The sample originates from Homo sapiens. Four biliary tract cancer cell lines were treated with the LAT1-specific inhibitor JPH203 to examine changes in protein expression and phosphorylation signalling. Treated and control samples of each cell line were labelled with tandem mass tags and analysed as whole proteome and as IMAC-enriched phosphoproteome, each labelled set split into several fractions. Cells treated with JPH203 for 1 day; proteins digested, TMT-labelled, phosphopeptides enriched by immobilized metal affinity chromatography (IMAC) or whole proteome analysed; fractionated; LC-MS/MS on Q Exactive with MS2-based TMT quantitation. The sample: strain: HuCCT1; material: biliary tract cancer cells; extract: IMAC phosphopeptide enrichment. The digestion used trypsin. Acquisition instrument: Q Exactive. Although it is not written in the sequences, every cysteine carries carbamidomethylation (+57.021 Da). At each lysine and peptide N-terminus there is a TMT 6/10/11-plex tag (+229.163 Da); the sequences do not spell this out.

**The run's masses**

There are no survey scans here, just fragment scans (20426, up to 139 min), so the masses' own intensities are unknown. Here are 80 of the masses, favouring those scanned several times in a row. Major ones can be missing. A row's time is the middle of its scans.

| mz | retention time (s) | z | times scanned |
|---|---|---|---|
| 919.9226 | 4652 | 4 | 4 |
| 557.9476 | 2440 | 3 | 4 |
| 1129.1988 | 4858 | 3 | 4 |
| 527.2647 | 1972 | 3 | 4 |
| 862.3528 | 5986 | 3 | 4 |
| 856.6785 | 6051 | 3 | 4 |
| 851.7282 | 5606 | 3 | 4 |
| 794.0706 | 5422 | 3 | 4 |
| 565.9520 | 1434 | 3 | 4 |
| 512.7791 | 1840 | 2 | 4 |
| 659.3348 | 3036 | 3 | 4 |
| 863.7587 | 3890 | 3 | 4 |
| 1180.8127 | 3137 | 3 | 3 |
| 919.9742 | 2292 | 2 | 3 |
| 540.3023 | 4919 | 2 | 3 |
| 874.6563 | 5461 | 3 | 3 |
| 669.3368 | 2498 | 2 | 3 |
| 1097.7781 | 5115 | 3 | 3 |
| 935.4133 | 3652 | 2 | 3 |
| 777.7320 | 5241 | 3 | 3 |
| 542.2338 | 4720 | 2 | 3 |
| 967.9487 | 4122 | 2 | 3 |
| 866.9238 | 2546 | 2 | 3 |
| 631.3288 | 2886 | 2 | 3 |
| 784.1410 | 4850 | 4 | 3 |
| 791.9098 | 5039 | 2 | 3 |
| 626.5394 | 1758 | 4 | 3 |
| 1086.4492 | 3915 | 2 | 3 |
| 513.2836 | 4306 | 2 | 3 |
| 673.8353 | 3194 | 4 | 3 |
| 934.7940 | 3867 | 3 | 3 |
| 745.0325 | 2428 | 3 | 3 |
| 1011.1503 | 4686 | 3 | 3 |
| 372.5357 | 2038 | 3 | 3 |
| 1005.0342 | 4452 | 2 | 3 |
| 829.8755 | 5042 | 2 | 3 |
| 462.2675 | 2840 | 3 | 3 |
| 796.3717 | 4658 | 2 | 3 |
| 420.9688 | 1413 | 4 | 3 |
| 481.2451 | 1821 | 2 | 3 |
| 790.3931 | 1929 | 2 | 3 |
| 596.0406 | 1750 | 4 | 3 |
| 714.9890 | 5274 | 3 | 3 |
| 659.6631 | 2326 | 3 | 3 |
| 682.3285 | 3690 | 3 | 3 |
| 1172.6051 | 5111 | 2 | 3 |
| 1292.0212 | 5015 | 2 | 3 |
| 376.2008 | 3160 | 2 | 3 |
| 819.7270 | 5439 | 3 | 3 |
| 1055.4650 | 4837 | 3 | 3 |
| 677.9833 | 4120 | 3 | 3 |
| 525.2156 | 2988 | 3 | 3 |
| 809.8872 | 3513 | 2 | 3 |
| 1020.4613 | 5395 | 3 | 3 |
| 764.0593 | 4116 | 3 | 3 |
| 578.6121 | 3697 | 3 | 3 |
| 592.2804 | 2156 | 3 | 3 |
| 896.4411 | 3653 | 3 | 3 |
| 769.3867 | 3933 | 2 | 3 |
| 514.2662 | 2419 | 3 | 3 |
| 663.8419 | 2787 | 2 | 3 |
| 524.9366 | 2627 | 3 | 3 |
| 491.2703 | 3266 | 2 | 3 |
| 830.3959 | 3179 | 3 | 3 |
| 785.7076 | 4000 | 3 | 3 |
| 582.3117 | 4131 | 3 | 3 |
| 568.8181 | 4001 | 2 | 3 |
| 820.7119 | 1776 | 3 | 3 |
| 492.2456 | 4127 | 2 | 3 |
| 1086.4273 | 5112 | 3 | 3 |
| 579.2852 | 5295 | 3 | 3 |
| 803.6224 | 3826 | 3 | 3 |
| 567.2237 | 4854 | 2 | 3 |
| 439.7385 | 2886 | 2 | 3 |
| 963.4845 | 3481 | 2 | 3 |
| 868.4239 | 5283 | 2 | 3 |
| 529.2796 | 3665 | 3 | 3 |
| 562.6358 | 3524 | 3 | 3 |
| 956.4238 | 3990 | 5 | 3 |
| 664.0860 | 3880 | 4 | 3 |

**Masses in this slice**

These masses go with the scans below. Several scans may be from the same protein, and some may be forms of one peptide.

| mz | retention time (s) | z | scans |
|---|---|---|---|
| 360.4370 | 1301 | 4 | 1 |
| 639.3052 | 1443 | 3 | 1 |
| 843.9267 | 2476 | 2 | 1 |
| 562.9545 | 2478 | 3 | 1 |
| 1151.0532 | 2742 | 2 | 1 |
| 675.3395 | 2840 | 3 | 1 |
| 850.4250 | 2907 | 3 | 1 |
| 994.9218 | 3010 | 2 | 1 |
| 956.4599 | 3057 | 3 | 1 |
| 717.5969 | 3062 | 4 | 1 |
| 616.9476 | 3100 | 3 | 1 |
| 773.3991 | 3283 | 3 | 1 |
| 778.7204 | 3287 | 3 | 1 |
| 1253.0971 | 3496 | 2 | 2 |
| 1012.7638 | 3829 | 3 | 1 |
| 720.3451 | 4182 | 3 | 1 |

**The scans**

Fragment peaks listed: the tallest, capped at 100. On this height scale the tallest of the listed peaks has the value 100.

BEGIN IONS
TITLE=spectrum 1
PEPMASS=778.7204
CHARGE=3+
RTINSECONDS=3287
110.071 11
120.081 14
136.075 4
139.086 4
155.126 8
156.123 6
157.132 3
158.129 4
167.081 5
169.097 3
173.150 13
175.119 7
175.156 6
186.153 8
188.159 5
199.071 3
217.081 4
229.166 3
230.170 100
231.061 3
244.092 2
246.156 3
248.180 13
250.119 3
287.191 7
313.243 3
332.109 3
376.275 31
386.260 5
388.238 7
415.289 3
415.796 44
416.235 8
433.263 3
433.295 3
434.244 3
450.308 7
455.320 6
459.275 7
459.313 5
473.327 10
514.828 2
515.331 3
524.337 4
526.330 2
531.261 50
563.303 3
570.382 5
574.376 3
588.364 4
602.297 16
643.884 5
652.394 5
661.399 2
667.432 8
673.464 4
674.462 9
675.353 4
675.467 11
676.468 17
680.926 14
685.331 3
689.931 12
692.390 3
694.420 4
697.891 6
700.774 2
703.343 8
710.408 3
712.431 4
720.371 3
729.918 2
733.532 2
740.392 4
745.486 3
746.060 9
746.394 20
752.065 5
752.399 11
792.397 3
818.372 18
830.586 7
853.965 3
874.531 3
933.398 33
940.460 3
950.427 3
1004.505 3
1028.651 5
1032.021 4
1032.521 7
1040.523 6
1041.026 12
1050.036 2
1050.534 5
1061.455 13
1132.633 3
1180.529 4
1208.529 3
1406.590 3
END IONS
Peptide matches:
* GEDATDDQFES[+79.9663]PKK (prob. 0.99)
Source protein: Sickle tail protein homolog (KIAA1217, Q5T5P2)
Matched peaks:
F immonium	120.081
cleaved tag	230.170
b1	287.191
internal TDD	332.109
y1	376.275
a2	388.238
y3 2+	415.796
b2	416.235
y4-H3PO4 2+	450.308
y5-H3PO4 2+	514.828
b3	531.261
y6-H3PO4 2+	588.364
b4	602.297
y7-H3PO4 2+	652.394
a5	675.353
b5-H2O	685.331
b5	703.343
y2	733.532
precursor-H3PO4 3+	746.060
precursor-H3PO4 3+ 13C	746.394
b6	818.372
y3	830.586
b7	933.398
y5-H3PO4	1028.651
b8	1061.455
a9	1180.529
b9	1208.529
b11-H3PO4	1406.590

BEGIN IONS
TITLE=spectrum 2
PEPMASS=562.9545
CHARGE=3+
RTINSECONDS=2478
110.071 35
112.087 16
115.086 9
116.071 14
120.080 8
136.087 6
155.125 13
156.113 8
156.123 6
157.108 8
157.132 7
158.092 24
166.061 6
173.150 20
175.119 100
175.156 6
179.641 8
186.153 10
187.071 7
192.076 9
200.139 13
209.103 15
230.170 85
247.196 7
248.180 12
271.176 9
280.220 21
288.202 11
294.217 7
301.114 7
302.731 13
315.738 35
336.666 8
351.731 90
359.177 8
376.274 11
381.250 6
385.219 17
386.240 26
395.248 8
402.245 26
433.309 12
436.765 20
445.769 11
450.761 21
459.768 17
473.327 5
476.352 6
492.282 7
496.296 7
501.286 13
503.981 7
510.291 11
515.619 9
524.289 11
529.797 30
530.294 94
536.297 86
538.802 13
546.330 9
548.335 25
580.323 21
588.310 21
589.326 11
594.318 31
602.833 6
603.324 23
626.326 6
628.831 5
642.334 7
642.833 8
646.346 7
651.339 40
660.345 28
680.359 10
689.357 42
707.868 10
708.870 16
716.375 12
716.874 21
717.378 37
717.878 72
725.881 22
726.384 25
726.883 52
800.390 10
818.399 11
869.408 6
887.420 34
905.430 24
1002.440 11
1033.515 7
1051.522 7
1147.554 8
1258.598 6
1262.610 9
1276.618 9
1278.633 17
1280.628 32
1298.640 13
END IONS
Peptide matches:
* KDS[+79.9663]ETGENIR (prob. 0.99)
Source protein: Stress-70 protein, mitochondrial (HSPA9, P38646)
Matched peaks:
R-NH3 immonium	112.087
y1-H2O	157.108
y1-NH3	158.092
y1	175.119
cleaved tag	230.170
y2-NH3	271.176
y2	288.202
b1 2+	294.217
internal GEN	301.114
y6-NH3 2+	336.666
b2 2+	351.731
y3-NH3	385.219
b3-H3PO4 2+	386.240
y3	402.245
b4-H3PO4 2+	450.761
b5-H3PO4 2+	501.286
b6-H3PO4 2+	529.797
precursor-H3PO4 3+	530.294
y5	588.310
b7-H3PO4 2+	594.318
b8-H3PO4 2+	651.339
y6	689.357
y7-H2O	800.390
y7	818.399
y8-H3PO4	887.420
y9-H3PO4	1002.440

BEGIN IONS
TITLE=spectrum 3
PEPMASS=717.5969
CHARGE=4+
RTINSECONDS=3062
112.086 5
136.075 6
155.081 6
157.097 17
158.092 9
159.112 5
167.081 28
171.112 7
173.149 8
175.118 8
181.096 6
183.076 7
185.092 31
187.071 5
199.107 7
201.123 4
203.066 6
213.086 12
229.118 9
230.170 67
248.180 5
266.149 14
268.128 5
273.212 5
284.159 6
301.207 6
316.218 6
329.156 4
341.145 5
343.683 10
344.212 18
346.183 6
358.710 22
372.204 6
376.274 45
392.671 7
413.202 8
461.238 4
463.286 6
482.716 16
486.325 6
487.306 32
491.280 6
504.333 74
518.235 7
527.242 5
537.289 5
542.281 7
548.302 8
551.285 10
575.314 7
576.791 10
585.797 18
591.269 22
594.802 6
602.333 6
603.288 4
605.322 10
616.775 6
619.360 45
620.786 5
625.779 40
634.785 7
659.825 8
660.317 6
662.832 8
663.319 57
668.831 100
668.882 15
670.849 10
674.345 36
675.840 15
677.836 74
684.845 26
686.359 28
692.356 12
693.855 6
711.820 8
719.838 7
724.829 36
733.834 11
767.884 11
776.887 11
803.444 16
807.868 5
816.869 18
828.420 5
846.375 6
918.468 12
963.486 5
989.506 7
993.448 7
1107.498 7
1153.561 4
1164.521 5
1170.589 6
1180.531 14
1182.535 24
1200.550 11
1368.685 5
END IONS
Peptide matches:
* ACRS[+79.9663]PTAQSPTPSVEADSPDQK (prob. 0.98)
Source protein: GRAM domain-containing protein 2B (GRAMD2B, Q96HH9)
Matched peaks:
R-NH3 immonium	112.086
internal SP-CO	157.097
internal SP-H2O	167.081
internal PT-CO	171.112
internal PT-H2O	181.096
internal SP	185.092
internal AD	187.071
internal PT	199.107
internal VE-CO	201.123
internal DS	203.066
internal PD	213.086
internal VE	229.118
cleaved tag	230.170
internal PSV-H2O	266.149
a1	273.212
internal PSV	284.159
b1	301.207
internal PDQ	341.145
b4-H3PO4 2+	343.683
y4 2+	358.710
y1	376.274
b4 2+	392.671
internal PSVE	413.202
b2	461.238
b6-H2O 2+	482.716
y2-H2O	486.325
y2-NH3	487.306
y2	504.333
b7-H2O 2+	518.235
b7 2+	527.242
b8-H3PO4 2+	542.281
b9-H3PO4 2+	585.797
b8 2+	591.269
y3-NH3	602.333
y3	619.360
b9-H2O 2+	625.779
b9 2+	634.785
b11-H3PO4 2+	684.845
b4-H3PO4	686.359
y11-H2O 2+	692.356
b11-H2O 2+	724.829
b11 2+	733.834
b13-H3PO4 2+	776.887
y5	803.444
b13-H2O 2+	816.869
y6	918.468
y7	989.506
b9-H3PO4	1170.589
b11-H3PO4	1368.685

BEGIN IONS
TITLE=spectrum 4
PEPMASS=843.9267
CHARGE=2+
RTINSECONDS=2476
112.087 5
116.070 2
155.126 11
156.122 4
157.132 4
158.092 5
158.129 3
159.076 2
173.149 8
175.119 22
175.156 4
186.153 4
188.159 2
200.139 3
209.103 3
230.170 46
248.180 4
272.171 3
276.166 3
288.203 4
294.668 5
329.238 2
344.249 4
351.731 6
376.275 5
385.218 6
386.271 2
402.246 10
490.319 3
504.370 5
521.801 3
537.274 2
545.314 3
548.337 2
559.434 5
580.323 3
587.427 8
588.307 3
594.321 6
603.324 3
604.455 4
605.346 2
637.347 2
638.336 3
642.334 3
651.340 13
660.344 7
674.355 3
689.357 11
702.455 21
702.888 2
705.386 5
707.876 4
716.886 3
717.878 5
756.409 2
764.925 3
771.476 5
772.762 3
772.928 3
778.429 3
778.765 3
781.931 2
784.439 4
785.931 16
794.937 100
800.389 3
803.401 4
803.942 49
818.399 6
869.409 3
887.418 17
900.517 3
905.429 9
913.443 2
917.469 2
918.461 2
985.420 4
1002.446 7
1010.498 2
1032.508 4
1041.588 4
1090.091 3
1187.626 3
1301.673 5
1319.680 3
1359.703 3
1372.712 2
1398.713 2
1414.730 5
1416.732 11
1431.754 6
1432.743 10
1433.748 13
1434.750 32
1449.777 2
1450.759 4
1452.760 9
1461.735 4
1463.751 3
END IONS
The same neutral mass as scan 2, in a different charge state and at about the same time. Recurring here: that scan's y1, y2, y3, y5, y6 and y7.
Peptide matches:
* KDS[+79.9663]ETGENIR (prob. 0.99)
Source protein: Stress-70 protein, mitochondrial (HSPA9, P38646)
Matched peaks:
R-NH3 immonium	112.087
y1-NH3	158.092
y1	175.119
cleaved tag	230.170
y2	288.203
y3-NH3	385.218
y3	402.246
a1	559.434
b1	587.427
y5	588.307
b7-H3PO4 2+	594.321
b8-H3PO4 2+	651.340
y6	689.357
b2	702.455
b9-H3PO4 2+	707.876
b3-H3PO4	771.476
precursor-H3PO4 2+	794.937
y7-H2O	800.389
y7	818.399
y8-H3PO4	887.418
b4-H3PO4	900.517
y9-H3PO4	1002.446
b7-H3PO4	1187.626
b8-H3PO4	1301.673

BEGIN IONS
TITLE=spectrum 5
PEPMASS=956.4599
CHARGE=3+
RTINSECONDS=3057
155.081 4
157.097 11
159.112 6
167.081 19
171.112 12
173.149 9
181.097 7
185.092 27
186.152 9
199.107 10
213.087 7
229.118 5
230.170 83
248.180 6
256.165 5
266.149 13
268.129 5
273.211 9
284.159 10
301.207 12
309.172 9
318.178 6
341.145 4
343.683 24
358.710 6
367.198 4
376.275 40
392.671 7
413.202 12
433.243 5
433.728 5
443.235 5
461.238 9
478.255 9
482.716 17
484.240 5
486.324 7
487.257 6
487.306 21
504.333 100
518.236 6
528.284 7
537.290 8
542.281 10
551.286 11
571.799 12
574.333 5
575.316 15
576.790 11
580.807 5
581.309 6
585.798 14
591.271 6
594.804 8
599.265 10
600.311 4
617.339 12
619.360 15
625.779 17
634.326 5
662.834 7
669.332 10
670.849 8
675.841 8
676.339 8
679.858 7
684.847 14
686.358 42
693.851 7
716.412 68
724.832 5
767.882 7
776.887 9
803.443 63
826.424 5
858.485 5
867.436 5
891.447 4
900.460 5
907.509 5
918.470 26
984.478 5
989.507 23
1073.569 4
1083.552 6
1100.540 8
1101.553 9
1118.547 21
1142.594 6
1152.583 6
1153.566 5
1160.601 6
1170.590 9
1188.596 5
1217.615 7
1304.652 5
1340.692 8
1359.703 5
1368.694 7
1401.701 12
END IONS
The same neutral mass as scan 3, at another charge and at about the same time. The peaks in common include that scan's b8 2+, y1, y2, y3, y4 2+, y5, y6 and y7.
Peptide matches:
* ACRS[+79.9663]PTAQSPTPSVEADSPDQK (prob. 0.98)
Source protein: GRAM domain-containing protein 2B (GRAMD2B, Q96HH9)
Matched peaks:
internal SP-CO	157.097
internal SP-H2O	167.081
internal PT-CO	171.112
internal PT-H2O	181.097
internal SP	185.092
internal PT	199.107
internal PD	213.087
internal VE	229.118
cleaved tag	230.170
internal PSV-H2O	266.149
a1	273.211
internal PSV	284.159
b1	301.207
b3 2+	309.172
internal PDQ	341.145
b4-H3PO4 2+	343.683
y4 2+	358.710
y1	376.275
b4 2+	392.671
internal PSVE	413.202
a2	433.243
b2	461.238
b7-H3PO4 2+	478.255
b6-H2O 2+	482.716
internal PSVEA	484.240
y2-H2O	486.324
y2-NH3	487.306
y2	504.333
b7-H2O 2+	518.236
b8-H3PO4 2+	542.281
b9-H3PO4 2+	585.798
b8 2+	591.271
internal PSVEAD	599.265
b3-NH3	600.311
b3	617.339
y3	619.360
b9-H2O 2+	625.779
b10-H3PO4 2+	634.326
b11-H3PO4 2+	684.847
b4-H3PO4	686.358
y4	716.412
b11-H2O 2+	724.832
b13-H3PO4 2+	776.887
y5	803.443
b14-H3PO4 2+	826.424
y6-H2O	900.460
y6	918.470
y7	989.507
b8-H3PO4	1083.552
y8-H2O	1100.540
y8-H2O 13C	1101.553
y8	1118.547
b9-H3PO4	1170.590
y9	1217.615
y10	1304.652
b11-H3PO4	1368.694
y11	1401.701

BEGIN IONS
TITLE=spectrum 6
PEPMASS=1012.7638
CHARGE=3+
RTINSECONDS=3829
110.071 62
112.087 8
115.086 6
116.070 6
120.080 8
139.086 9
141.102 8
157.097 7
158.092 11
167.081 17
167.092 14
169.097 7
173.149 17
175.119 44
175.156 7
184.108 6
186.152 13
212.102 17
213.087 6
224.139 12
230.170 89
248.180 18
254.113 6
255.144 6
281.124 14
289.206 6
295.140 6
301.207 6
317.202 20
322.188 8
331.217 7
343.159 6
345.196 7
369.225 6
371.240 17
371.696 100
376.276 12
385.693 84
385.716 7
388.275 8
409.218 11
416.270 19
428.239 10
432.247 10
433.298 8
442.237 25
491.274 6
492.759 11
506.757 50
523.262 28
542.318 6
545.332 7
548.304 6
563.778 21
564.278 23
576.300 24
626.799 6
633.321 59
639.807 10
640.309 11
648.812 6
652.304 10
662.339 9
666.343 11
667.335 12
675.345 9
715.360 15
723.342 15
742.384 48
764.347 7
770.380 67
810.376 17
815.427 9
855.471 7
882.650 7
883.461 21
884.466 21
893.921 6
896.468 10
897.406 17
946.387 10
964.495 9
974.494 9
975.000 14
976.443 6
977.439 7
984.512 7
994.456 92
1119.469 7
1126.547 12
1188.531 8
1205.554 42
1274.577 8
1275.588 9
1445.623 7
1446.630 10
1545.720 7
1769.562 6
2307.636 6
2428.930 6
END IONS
Peptide matches:
* SVCGHLENTS[+79.9663]VGNS[+79.9663]PNPSSAENSFR (prob. 0.70)
* SVCGHLENT[+79.9663]SVGNS[+79.9663]PNPSSAENSFR (prob. 0.30)
These differ only in where the modification sits.
Source protein: GRAM domain-containing protein 2B (GRAMD2B, Q96HH9)
Matched peaks (first sequence):
H immonium	110.071
R-NH3 immonium	112.087
F immonium	120.080
internal VG	157.097
y1-NH3	158.092
y1	175.119
internal PN-CO	184.108
internal PN	212.102
cleaved tag	230.170
a1	289.206
b1	317.202
y2	322.188
internal PSSA	343.159
b5 2+	385.693
a2	388.275
y3	409.218
b2	416.270
b6 2+	442.237
b7 2+	506.757
y4	523.262
a3	548.304
b8 2+	563.778
b8 2+ 13C	564.278
b3	576.300
b4	633.321
b10-H3PO4 2+	648.812
y5	652.304
y6	723.342
a5	742.384
b5	770.380
y7	810.376
a6	855.471
b6	883.461
b6 13C	884.466
y8	897.406
y9-H2O	976.443
y9-NH3	977.439
y9	994.456
b8	1126.547
y11-NH3	1188.531
y11	1205.554
y12-H3PO4	1274.577
y12-H3PO4 13C	1275.588

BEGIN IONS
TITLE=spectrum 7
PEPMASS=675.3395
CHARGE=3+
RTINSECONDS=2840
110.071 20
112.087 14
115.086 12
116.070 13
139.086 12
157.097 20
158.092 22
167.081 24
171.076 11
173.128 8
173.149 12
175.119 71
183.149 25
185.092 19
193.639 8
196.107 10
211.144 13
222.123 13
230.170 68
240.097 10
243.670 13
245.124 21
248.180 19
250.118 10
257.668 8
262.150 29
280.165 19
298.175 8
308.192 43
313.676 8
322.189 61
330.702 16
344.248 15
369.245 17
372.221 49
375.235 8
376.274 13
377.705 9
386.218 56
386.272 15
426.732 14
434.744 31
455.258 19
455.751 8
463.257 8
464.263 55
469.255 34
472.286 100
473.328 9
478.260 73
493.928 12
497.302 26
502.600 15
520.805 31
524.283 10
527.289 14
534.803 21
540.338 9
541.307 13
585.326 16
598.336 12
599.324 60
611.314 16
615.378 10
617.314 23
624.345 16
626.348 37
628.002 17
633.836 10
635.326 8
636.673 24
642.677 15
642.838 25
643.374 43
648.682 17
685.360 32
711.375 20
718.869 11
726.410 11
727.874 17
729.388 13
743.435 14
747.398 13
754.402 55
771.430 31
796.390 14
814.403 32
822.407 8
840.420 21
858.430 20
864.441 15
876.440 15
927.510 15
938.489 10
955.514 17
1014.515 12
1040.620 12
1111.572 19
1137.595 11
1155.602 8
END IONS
Peptide matches:
* RQEQPSIESTS[+79.9663]PISR (prob. 0.90)
Source protein: Sickle tail protein homolog (KIAA1217, Q5T5P2)
Matched peaks:
R-NH3 immonium	112.087
internal PS-CO	157.097
y1-NH3	158.092
internal PS-H2O	167.081
y1	175.119
internal PI-CO	183.149
internal PS	185.092
b1 2+	193.639
internal PI	211.144
cleaved tag	230.170
y2-NH3	245.124
b2 2+	257.668
y2	262.150
internal PSI-H2O	280.165
internal PSI	298.175
b3-NH3 2+	313.676
b3 2+	322.189
y3	375.235
b4-NH3 2+	377.705
b4 2+	386.218
b1	386.272
b5 2+	434.744
y4-NH3	455.258
b6-H2O 2+	469.255
y4	472.286
b6 2+	478.260
b2-NH3	497.302
b7 2+	534.803
y5-H3PO4	541.307
b8 2+	599.324
a3	615.378
b3-NH3	626.348
b9-H2O 2+	633.836
precursor-H3PO4 3+	642.677
b9 2+	642.838
b3	643.374
b11-H3PO4 2+	727.874
y7-H3PO4	729.388
a4	743.435
b4-NH3	754.402
b4	771.430
y8-H3PO4	858.430
b6-NH3	938.489
b6	955.514
y11-H3PO4	1155.602

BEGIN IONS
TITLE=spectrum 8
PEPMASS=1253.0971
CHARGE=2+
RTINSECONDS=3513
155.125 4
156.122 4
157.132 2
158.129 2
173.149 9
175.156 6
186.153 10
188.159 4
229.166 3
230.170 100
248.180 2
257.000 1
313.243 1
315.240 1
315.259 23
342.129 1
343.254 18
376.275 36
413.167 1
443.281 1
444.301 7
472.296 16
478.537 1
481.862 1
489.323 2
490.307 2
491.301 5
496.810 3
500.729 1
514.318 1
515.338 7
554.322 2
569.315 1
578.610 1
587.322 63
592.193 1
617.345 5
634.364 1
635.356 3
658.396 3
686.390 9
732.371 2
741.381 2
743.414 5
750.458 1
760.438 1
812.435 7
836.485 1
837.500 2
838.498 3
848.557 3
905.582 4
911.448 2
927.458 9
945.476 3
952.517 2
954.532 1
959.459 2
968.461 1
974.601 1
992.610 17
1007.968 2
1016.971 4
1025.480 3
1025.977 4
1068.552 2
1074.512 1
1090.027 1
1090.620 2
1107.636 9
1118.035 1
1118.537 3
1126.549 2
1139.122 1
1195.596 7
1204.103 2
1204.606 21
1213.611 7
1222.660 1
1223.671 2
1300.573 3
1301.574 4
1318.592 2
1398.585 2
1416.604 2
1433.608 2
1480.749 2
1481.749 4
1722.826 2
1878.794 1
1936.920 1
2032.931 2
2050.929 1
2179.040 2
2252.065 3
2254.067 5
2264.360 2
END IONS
Peptide matches:
* IEDVGS[+79.9663]DEEDDSGKDK (prob. 0.99)
Source protein: Heat shock protein HSP 90-beta (HSP90AB1, P08238) (or a close relative)
Matched peaks:
cleaved tag	230.170
a1	315.259
b1	343.254
y1	376.275
a2	444.301
b2	472.296
y2	491.301
b3-H2O	569.315
b3	587.322
internal DSGK	617.345
a4	658.396
b4	686.390
y9-NH3 2+	732.371
b5	743.414
b6-H3PO4	812.435
y3	848.557
y4	905.582
b7-H3PO4	927.458
y14-H3PO4 2+	968.461
y5-H2O	974.601
y5	992.610
y6-NH3	1090.620
y6	1107.636
precursor-H3PO4 2+	1204.103
y7	1222.660
y7 13C	1223.671
b10-H3PO4	1300.573
b10-H3PO4 13C	1301.574
y9	1480.749
y9 13C	1481.749

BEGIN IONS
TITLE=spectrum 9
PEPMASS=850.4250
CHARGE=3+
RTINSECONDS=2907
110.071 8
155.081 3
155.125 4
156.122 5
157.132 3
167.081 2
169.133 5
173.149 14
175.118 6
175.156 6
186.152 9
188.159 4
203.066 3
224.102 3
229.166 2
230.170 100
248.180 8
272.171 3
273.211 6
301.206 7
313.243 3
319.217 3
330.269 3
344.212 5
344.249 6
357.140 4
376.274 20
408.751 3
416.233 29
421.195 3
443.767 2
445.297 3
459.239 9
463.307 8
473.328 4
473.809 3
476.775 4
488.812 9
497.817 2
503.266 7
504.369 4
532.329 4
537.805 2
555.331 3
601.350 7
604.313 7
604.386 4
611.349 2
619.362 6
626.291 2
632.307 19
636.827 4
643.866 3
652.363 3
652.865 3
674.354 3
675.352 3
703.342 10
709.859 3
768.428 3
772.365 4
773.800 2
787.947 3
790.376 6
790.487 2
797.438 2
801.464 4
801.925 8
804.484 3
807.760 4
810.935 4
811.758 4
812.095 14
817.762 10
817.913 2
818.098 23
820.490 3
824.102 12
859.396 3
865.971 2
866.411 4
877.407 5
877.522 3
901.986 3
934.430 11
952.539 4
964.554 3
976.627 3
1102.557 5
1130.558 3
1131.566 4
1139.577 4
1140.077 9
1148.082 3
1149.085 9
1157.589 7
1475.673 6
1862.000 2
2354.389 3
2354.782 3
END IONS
Peptide matches:
* ADSEASSGPVTEDKSS[+79.9663]SK (prob. 0.75)
* ADSEASSGPVTEDKS[+79.9663]SSK (prob. 0.20)
These differ only in where the modification sits.
Source protein: SLIT-ROBO Rho GTPase-activating protein 1 (SRGAP1, Q7Z6B7)
Matched peaks (first sequence):
cleaved tag	230.170
a1	273.211
b1	301.206
y1	376.274
b2	416.233
y2-H2O	445.297
y2	463.307
y5-H3PO4 2+	488.812
b3	503.266
y3-H3PO4	532.329
y5 2+	537.805
a4	604.313
y4-H3PO4	619.362
b4	632.307
a5	675.352
b5	703.342
b6-H2O	772.365
y11-H3PO4 2+	787.947
b6	790.376
precursor-H3PO4 3+	817.762
precursor-H3PO4 3+ 13C	818.098
b7-H2O	859.396
b7	877.407
b8	934.430
y5-H3PO4	976.627
a10	1102.557
b10	1130.558
b10 13C	1131.566
b13	1475.673

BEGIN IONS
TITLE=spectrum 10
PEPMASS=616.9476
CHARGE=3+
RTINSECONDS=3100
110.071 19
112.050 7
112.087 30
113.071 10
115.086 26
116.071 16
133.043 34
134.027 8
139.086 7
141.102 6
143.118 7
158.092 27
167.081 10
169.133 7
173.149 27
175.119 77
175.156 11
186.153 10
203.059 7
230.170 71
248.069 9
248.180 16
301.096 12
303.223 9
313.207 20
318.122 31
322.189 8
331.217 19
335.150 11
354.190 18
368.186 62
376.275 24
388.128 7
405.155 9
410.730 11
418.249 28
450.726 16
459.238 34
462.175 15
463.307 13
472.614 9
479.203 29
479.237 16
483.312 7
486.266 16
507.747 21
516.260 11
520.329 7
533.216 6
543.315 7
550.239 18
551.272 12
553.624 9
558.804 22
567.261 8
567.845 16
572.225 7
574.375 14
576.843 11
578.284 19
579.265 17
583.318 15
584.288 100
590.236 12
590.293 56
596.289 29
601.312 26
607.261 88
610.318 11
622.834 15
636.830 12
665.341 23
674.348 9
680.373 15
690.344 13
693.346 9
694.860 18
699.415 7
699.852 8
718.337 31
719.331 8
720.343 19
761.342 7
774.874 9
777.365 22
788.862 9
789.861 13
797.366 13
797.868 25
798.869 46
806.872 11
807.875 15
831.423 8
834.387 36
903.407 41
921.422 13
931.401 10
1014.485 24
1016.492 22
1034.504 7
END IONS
Peptide matches:
* TSCRLS[+79.9663]GGLGAGSCR as its M+1 isotope (prob. 0.85)
* TS[+79.9663]CRLSGGLGAGSCR as its M+1 isotope (prob. 0.10)
These differ only in where the modification sits.
Source protein: Keratin, type I cytoskeletal 17 (KRT17, Q04695) (or a close relative), a common contaminant
Matched peaks (first sequence):
R-NH3 immonium	112.087
C(cam) immonium	133.043
y1-NH3	158.092
y1	175.119
cleaved tag	230.170
a1	303.223
y2-NH3	318.122
b1	331.217
y2	335.150
y3-NH3	405.155
b2	418.249
y4-NH3	462.175
y4	479.203
y5-NH3	533.216
y5	550.239
b3	578.284
y6-NH3	590.236
y6	607.261
y7	720.343
y8	777.365
y9	834.387
y10-H3PO4	903.407
y11-H3PO4	1016.492

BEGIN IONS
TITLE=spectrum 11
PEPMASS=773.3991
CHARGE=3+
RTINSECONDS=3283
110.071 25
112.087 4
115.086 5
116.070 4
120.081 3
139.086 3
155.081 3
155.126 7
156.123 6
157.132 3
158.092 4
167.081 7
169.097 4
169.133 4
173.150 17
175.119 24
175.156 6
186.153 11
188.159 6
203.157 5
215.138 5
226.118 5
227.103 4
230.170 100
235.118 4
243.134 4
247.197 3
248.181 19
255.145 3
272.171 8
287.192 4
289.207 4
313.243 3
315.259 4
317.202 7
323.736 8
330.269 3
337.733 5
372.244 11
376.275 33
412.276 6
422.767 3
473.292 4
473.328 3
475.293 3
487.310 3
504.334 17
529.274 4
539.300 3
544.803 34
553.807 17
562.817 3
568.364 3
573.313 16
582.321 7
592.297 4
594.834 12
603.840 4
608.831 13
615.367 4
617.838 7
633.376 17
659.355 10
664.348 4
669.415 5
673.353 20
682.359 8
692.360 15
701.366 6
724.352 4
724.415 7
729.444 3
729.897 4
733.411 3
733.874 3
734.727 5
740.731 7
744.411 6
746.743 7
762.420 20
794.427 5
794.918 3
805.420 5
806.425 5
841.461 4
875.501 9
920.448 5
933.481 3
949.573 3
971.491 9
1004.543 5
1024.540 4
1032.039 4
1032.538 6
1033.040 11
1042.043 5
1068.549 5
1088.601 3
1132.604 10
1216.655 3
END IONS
Peptide matches:
* SKS[+79.9663]TEDGAELEEQK (prob. 0.90)
Source protein: Protein AHNAK2 (AHNAK2, Q8IVF2)
Matched peaks:
cleaved tag	230.170
a1	289.207
b1	317.202
b2 2+	337.733
b3-H3PO4 2+	372.244
y1	376.275
b4-H3PO4 2+	422.767
y2-NH3	487.310
y2	504.334
b6-H3PO4 2+	544.803
b7-H3PO4 2+	573.313
b8-H3PO4 2+	608.831
y3-H2O	615.367
y3	633.376
b9-H3PO4 2+	673.353
b10-H3PO4 2+	729.897
precursor-H3PO4 3+	740.731
y4-H2O	744.411
y4	762.420
b3	841.461
y5	875.501
y6	1004.543
b6-H3PO4	1088.601
y8	1132.604
b8-H3PO4	1216.655

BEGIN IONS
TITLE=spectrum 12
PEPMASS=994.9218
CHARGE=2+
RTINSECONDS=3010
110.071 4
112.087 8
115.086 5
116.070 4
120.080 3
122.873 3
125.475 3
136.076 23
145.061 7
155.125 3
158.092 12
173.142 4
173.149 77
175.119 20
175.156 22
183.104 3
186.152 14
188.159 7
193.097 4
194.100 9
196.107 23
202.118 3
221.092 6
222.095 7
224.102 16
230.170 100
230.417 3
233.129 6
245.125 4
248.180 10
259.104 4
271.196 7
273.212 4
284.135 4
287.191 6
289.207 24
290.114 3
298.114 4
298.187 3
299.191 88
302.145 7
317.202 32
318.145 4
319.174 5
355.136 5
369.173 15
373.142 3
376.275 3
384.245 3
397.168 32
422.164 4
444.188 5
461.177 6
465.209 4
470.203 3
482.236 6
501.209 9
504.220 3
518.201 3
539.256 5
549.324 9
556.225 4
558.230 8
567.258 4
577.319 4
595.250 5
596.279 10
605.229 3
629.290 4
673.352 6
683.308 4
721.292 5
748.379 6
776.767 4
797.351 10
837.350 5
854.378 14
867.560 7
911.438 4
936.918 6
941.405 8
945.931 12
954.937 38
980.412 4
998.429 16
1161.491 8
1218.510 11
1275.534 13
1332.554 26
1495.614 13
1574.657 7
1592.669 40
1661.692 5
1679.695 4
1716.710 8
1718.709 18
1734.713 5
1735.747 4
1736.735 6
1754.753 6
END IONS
Peptide matches:
* S[+79.9663]PYGGGYGSGGGSGGYGSR (prob. 0.99)
Source protein: Heterogeneous nuclear ribonucleoprotein A3 (HNRNPA3, P51991)
Matched peaks:
R-NH3 immonium	112.087
Y immonium	136.076
y1-NH3	158.092
y1	175.119
cleaved tag	230.170
y2-NH3	245.125
internal GSGG	259.104
y3-NH3	302.145
internal PYG	318.145
y3	319.174
a1	369.173
b1	397.168
y4-NH3	465.209
y4	482.236
y5	539.256
internal PYGGGY	595.250
y6	596.279
a3	629.290
b5-H3PO4	673.352
y7	683.308
y9	797.351
y10-NH3	837.350
y10	854.378
y11	941.405
precursor-H3PO4 2+	945.931
y12-H2O	980.412
y12	998.429
y13	1161.491
y14	1218.510
y15	1275.534
y16	1332.554
y17	1495.614
y18-H2O	1574.657
y18	1592.669

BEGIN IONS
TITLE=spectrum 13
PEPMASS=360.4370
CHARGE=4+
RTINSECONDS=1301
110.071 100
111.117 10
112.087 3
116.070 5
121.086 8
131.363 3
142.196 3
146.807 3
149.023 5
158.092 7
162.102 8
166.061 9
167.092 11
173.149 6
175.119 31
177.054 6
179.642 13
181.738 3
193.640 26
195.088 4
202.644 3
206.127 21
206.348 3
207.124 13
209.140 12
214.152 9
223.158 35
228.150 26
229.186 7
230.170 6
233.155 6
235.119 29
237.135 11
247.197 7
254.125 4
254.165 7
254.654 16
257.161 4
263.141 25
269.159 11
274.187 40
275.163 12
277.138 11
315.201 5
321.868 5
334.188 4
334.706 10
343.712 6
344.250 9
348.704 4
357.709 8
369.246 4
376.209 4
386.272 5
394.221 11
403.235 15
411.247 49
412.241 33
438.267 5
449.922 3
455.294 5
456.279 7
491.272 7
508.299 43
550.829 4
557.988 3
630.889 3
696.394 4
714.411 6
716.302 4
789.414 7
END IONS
Peptide matches:
* RS[+79.9663]PSGHPHVR (prob. 0.98)
Source protein: Palladin (PALLD, Q8WX93)
Matched peaks:
H immonium	110.071
R-NH3 immonium	112.087
y1-NH3	158.092
internal GH-CO	167.092
y1	175.119
b1 2+	193.640
internal GH	195.088
y3 2+	206.127
internal HP-CO	207.124
internal HV-CO	209.140
b2-H3PO4 2+	228.150
cleaved tag	230.170
internal HP	235.119
internal HV	237.135
y4 2+	254.654
y2-NH3	257.161
y2	274.187
b2 2+	277.138
internal PHV	334.188
b5-H3PO4 2+	348.704
b1	386.272
y3-NH3	394.221
y3	411.247
b2-H3PO4	455.294
y4-NH3	491.272
y4	508.299
b5-H3PO4	696.394
y7	789.414

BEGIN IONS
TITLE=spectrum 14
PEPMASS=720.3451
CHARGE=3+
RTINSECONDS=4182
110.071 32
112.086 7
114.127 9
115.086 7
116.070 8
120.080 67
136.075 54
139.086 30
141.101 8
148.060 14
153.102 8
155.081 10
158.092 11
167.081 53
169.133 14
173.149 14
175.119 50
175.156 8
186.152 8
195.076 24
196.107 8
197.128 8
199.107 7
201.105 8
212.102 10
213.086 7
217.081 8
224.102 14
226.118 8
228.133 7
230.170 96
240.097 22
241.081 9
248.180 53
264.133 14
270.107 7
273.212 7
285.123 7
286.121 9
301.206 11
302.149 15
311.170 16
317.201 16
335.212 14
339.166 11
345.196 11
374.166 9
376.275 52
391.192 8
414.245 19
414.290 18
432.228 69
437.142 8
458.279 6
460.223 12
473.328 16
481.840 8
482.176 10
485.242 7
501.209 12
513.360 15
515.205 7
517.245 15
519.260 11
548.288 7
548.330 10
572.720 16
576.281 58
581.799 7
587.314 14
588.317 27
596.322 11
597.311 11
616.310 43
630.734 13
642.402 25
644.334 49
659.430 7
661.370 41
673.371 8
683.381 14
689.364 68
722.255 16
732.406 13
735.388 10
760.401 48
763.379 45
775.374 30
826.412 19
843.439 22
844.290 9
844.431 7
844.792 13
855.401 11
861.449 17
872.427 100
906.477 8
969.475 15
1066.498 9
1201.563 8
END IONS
Peptide matches:
* SNSGLATYS[+79.9663]PPMGPVSER (prob. 0.35)
* SNSGLATY[+79.9663]SPPMGPVSER (prob. 0.25)
* SNS[+79.9663]GLATYSPPMGPVSER (prob. 0.15)
* SNSGLAT[+79.9663]YSPPMGPVSER (prob. 0.10)
These differ only in where the modification sits.
Source protein: Neurofibromin (NF1, P21359)
Matched peaks (first sequence):
R-NH3 immonium	112.086
Y immonium	136.075
y1-NH3	158.092
y1	175.119
cleaved tag	230.170
internal PMG	286.121
b1	317.201
y3-NH3	374.166
y3	391.192
y9 2+	485.242
y5	587.314
y6	644.334
y7	775.374
b7-NH3	843.439
y8-NH3	855.401
y8	872.427
y9	969.475
y11-H3PO4	1201.563

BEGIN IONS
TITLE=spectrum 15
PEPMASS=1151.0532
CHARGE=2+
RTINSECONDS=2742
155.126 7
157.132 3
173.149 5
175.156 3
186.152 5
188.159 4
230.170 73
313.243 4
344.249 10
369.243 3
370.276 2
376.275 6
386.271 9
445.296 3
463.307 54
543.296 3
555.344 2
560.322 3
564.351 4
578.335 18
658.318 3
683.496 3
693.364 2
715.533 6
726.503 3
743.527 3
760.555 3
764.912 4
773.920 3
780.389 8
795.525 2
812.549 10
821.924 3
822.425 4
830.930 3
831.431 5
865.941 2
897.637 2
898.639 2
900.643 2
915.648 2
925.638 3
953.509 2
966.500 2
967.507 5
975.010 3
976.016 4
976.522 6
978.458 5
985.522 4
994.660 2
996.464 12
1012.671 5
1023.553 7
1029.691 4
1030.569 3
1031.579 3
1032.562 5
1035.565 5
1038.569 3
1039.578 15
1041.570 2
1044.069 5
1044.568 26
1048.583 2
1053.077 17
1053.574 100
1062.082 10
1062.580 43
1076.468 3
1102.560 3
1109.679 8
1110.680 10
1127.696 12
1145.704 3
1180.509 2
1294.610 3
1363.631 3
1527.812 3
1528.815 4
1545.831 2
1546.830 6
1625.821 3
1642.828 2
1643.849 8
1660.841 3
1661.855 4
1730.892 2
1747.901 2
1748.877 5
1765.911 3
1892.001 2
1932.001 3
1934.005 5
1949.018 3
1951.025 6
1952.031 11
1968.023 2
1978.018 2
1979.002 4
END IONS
Peptide matches:
* RKS[+79.9663]LSDS[+79.9663]ESDDSK (prob. 0.90)
Source protein: Chromobox protein homolog 3 (CBX3, Q13185)
Matched peaks:
cleaved tag	230.170
y1	376.275
b1	386.271
y2-H2O	445.296
y2	463.307
y3-H2O	560.322
b6-H3PO4 2+	564.351
y3	578.335
y4	693.364
a2	715.533
b2-NH3	726.503
b2	743.527
y5	780.389
b3-H3PO4	812.549
b4-H3PO4	925.638
y7-H3PO4	978.458
b5-H3PO4	1012.671
b6-H3PO4	1127.696
y9-H3PO4	1180.509

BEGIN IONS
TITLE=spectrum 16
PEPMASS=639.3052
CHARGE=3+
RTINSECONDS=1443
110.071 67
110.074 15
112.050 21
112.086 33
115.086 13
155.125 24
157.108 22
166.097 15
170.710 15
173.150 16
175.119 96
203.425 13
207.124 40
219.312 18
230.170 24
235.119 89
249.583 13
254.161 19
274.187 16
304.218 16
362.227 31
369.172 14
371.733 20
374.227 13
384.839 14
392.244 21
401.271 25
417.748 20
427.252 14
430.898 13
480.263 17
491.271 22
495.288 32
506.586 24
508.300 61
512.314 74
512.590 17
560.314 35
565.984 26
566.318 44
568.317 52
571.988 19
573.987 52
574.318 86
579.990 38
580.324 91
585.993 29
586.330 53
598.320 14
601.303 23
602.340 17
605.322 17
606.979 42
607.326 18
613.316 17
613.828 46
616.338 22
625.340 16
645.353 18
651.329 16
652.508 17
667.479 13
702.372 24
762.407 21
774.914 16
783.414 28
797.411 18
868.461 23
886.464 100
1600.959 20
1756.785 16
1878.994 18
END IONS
Against scan 13, this peptide measures about 477.17 Da heavier. Recurring here: scan 13's y1, y2 and y4.
Peptide matches:
* GRS[+79.9663]PRS[+79.9663]PSGHPHVR (prob. 0.85)
* GRSPRS[+79.9663]PS[+79.9663]GHPHVR (prob. 0.10)
These differ only in where the modification sits.
Source protein: Palladin (PALLD, Q8WX93)
Matched peaks (first sequence):
H immonium	110.071
R-NH3 immonium	112.086
y1-H2O	157.108
y1	175.119
cleaved tag	230.170
y2	274.187
y4-NH3	491.271
y4	508.300
b3-H3PO4	512.314
y5	645.353
y6	702.372
y8-H2O	868.461
y8	886.464

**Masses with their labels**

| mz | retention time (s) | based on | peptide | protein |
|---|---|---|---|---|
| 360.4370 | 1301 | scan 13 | RS[+79.9663]PSGHPHVR | PALLD |
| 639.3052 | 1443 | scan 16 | GRS[+79.9663]PRS[+79.9663]PSGHPHVR (site uncertain) | PALLD |
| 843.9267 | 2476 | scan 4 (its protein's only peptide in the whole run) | KDS[+79.9663]ETGENIR | HSPA9 (rests on one peptide) |
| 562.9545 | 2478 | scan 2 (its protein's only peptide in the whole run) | KDS[+79.9663]ETGENIR | HSPA9 (rests on one peptide) |
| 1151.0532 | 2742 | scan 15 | RKS[+79.9663]LSDS[+79.9663]ESDDSK | CBX3 |
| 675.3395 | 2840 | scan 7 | RQEQPSIESTS[+79.9663]PISR | KIAA1217 |
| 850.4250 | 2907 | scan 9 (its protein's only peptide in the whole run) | ADSEASSGPVTEDKSS[+79.9663]SK (site uncertain) | SRGAP1 (rests on one peptide) |
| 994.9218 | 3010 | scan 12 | S[+79.9663]PYGGGYGSGGGSGGYGSR | HNRNPA3 |
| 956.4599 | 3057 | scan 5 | ACRS[+79.9663]PTAQSPTPSVEADSPDQK | GRAMD2B |
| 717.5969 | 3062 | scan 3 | ACRS[+79.9663]PTAQSPTPSVEADSPDQK | GRAMD2B |
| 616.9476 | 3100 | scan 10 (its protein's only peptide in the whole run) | TSCRLS[+79.9663]GGLGAGSCR as its M+1 isotope (site uncertain) | KRT17 (or a close relative), a contaminant (rests on one peptide) |
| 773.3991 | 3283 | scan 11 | SKS[+79.9663]TEDGAELEEQK | AHNAK2 |
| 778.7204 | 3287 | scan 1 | GEDATDDQFES[+79.9663]PKK | KIAA1217 |
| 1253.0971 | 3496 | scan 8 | IEDVGS[+79.9663]DEEDDSGKDK | HSP90AB1 (or a close relative) |
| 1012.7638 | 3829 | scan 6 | SVCGHLENTS[+79.9663]VGNS[+79.9663]PNPSSAENSFR (site uncertain) | GRAMD2B |
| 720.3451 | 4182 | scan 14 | SNSGLATYS[+79.9663]PPMGPVSER (site uncertain) | NF1 |

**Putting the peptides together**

- Scans 1 and 7: 2 peptides of Sickle tail protein homolog (KIAA1217, Q5T5P2). These scans cover residues 1558-1571 and 1640-1654 of its 1943 residues.
- Scans 3, 5 and 6: 2 peptides of GRAM domain-containing protein 2B (GRAMD2B, Q96HH9). These scans cover residues 41-62 and 212-236 of its 432 residues.
- Scans 13 and 16: 2 peptides of Palladin (PALLD, Q8WX93). These scans cover residues 1099-1112 of its 1383 residues.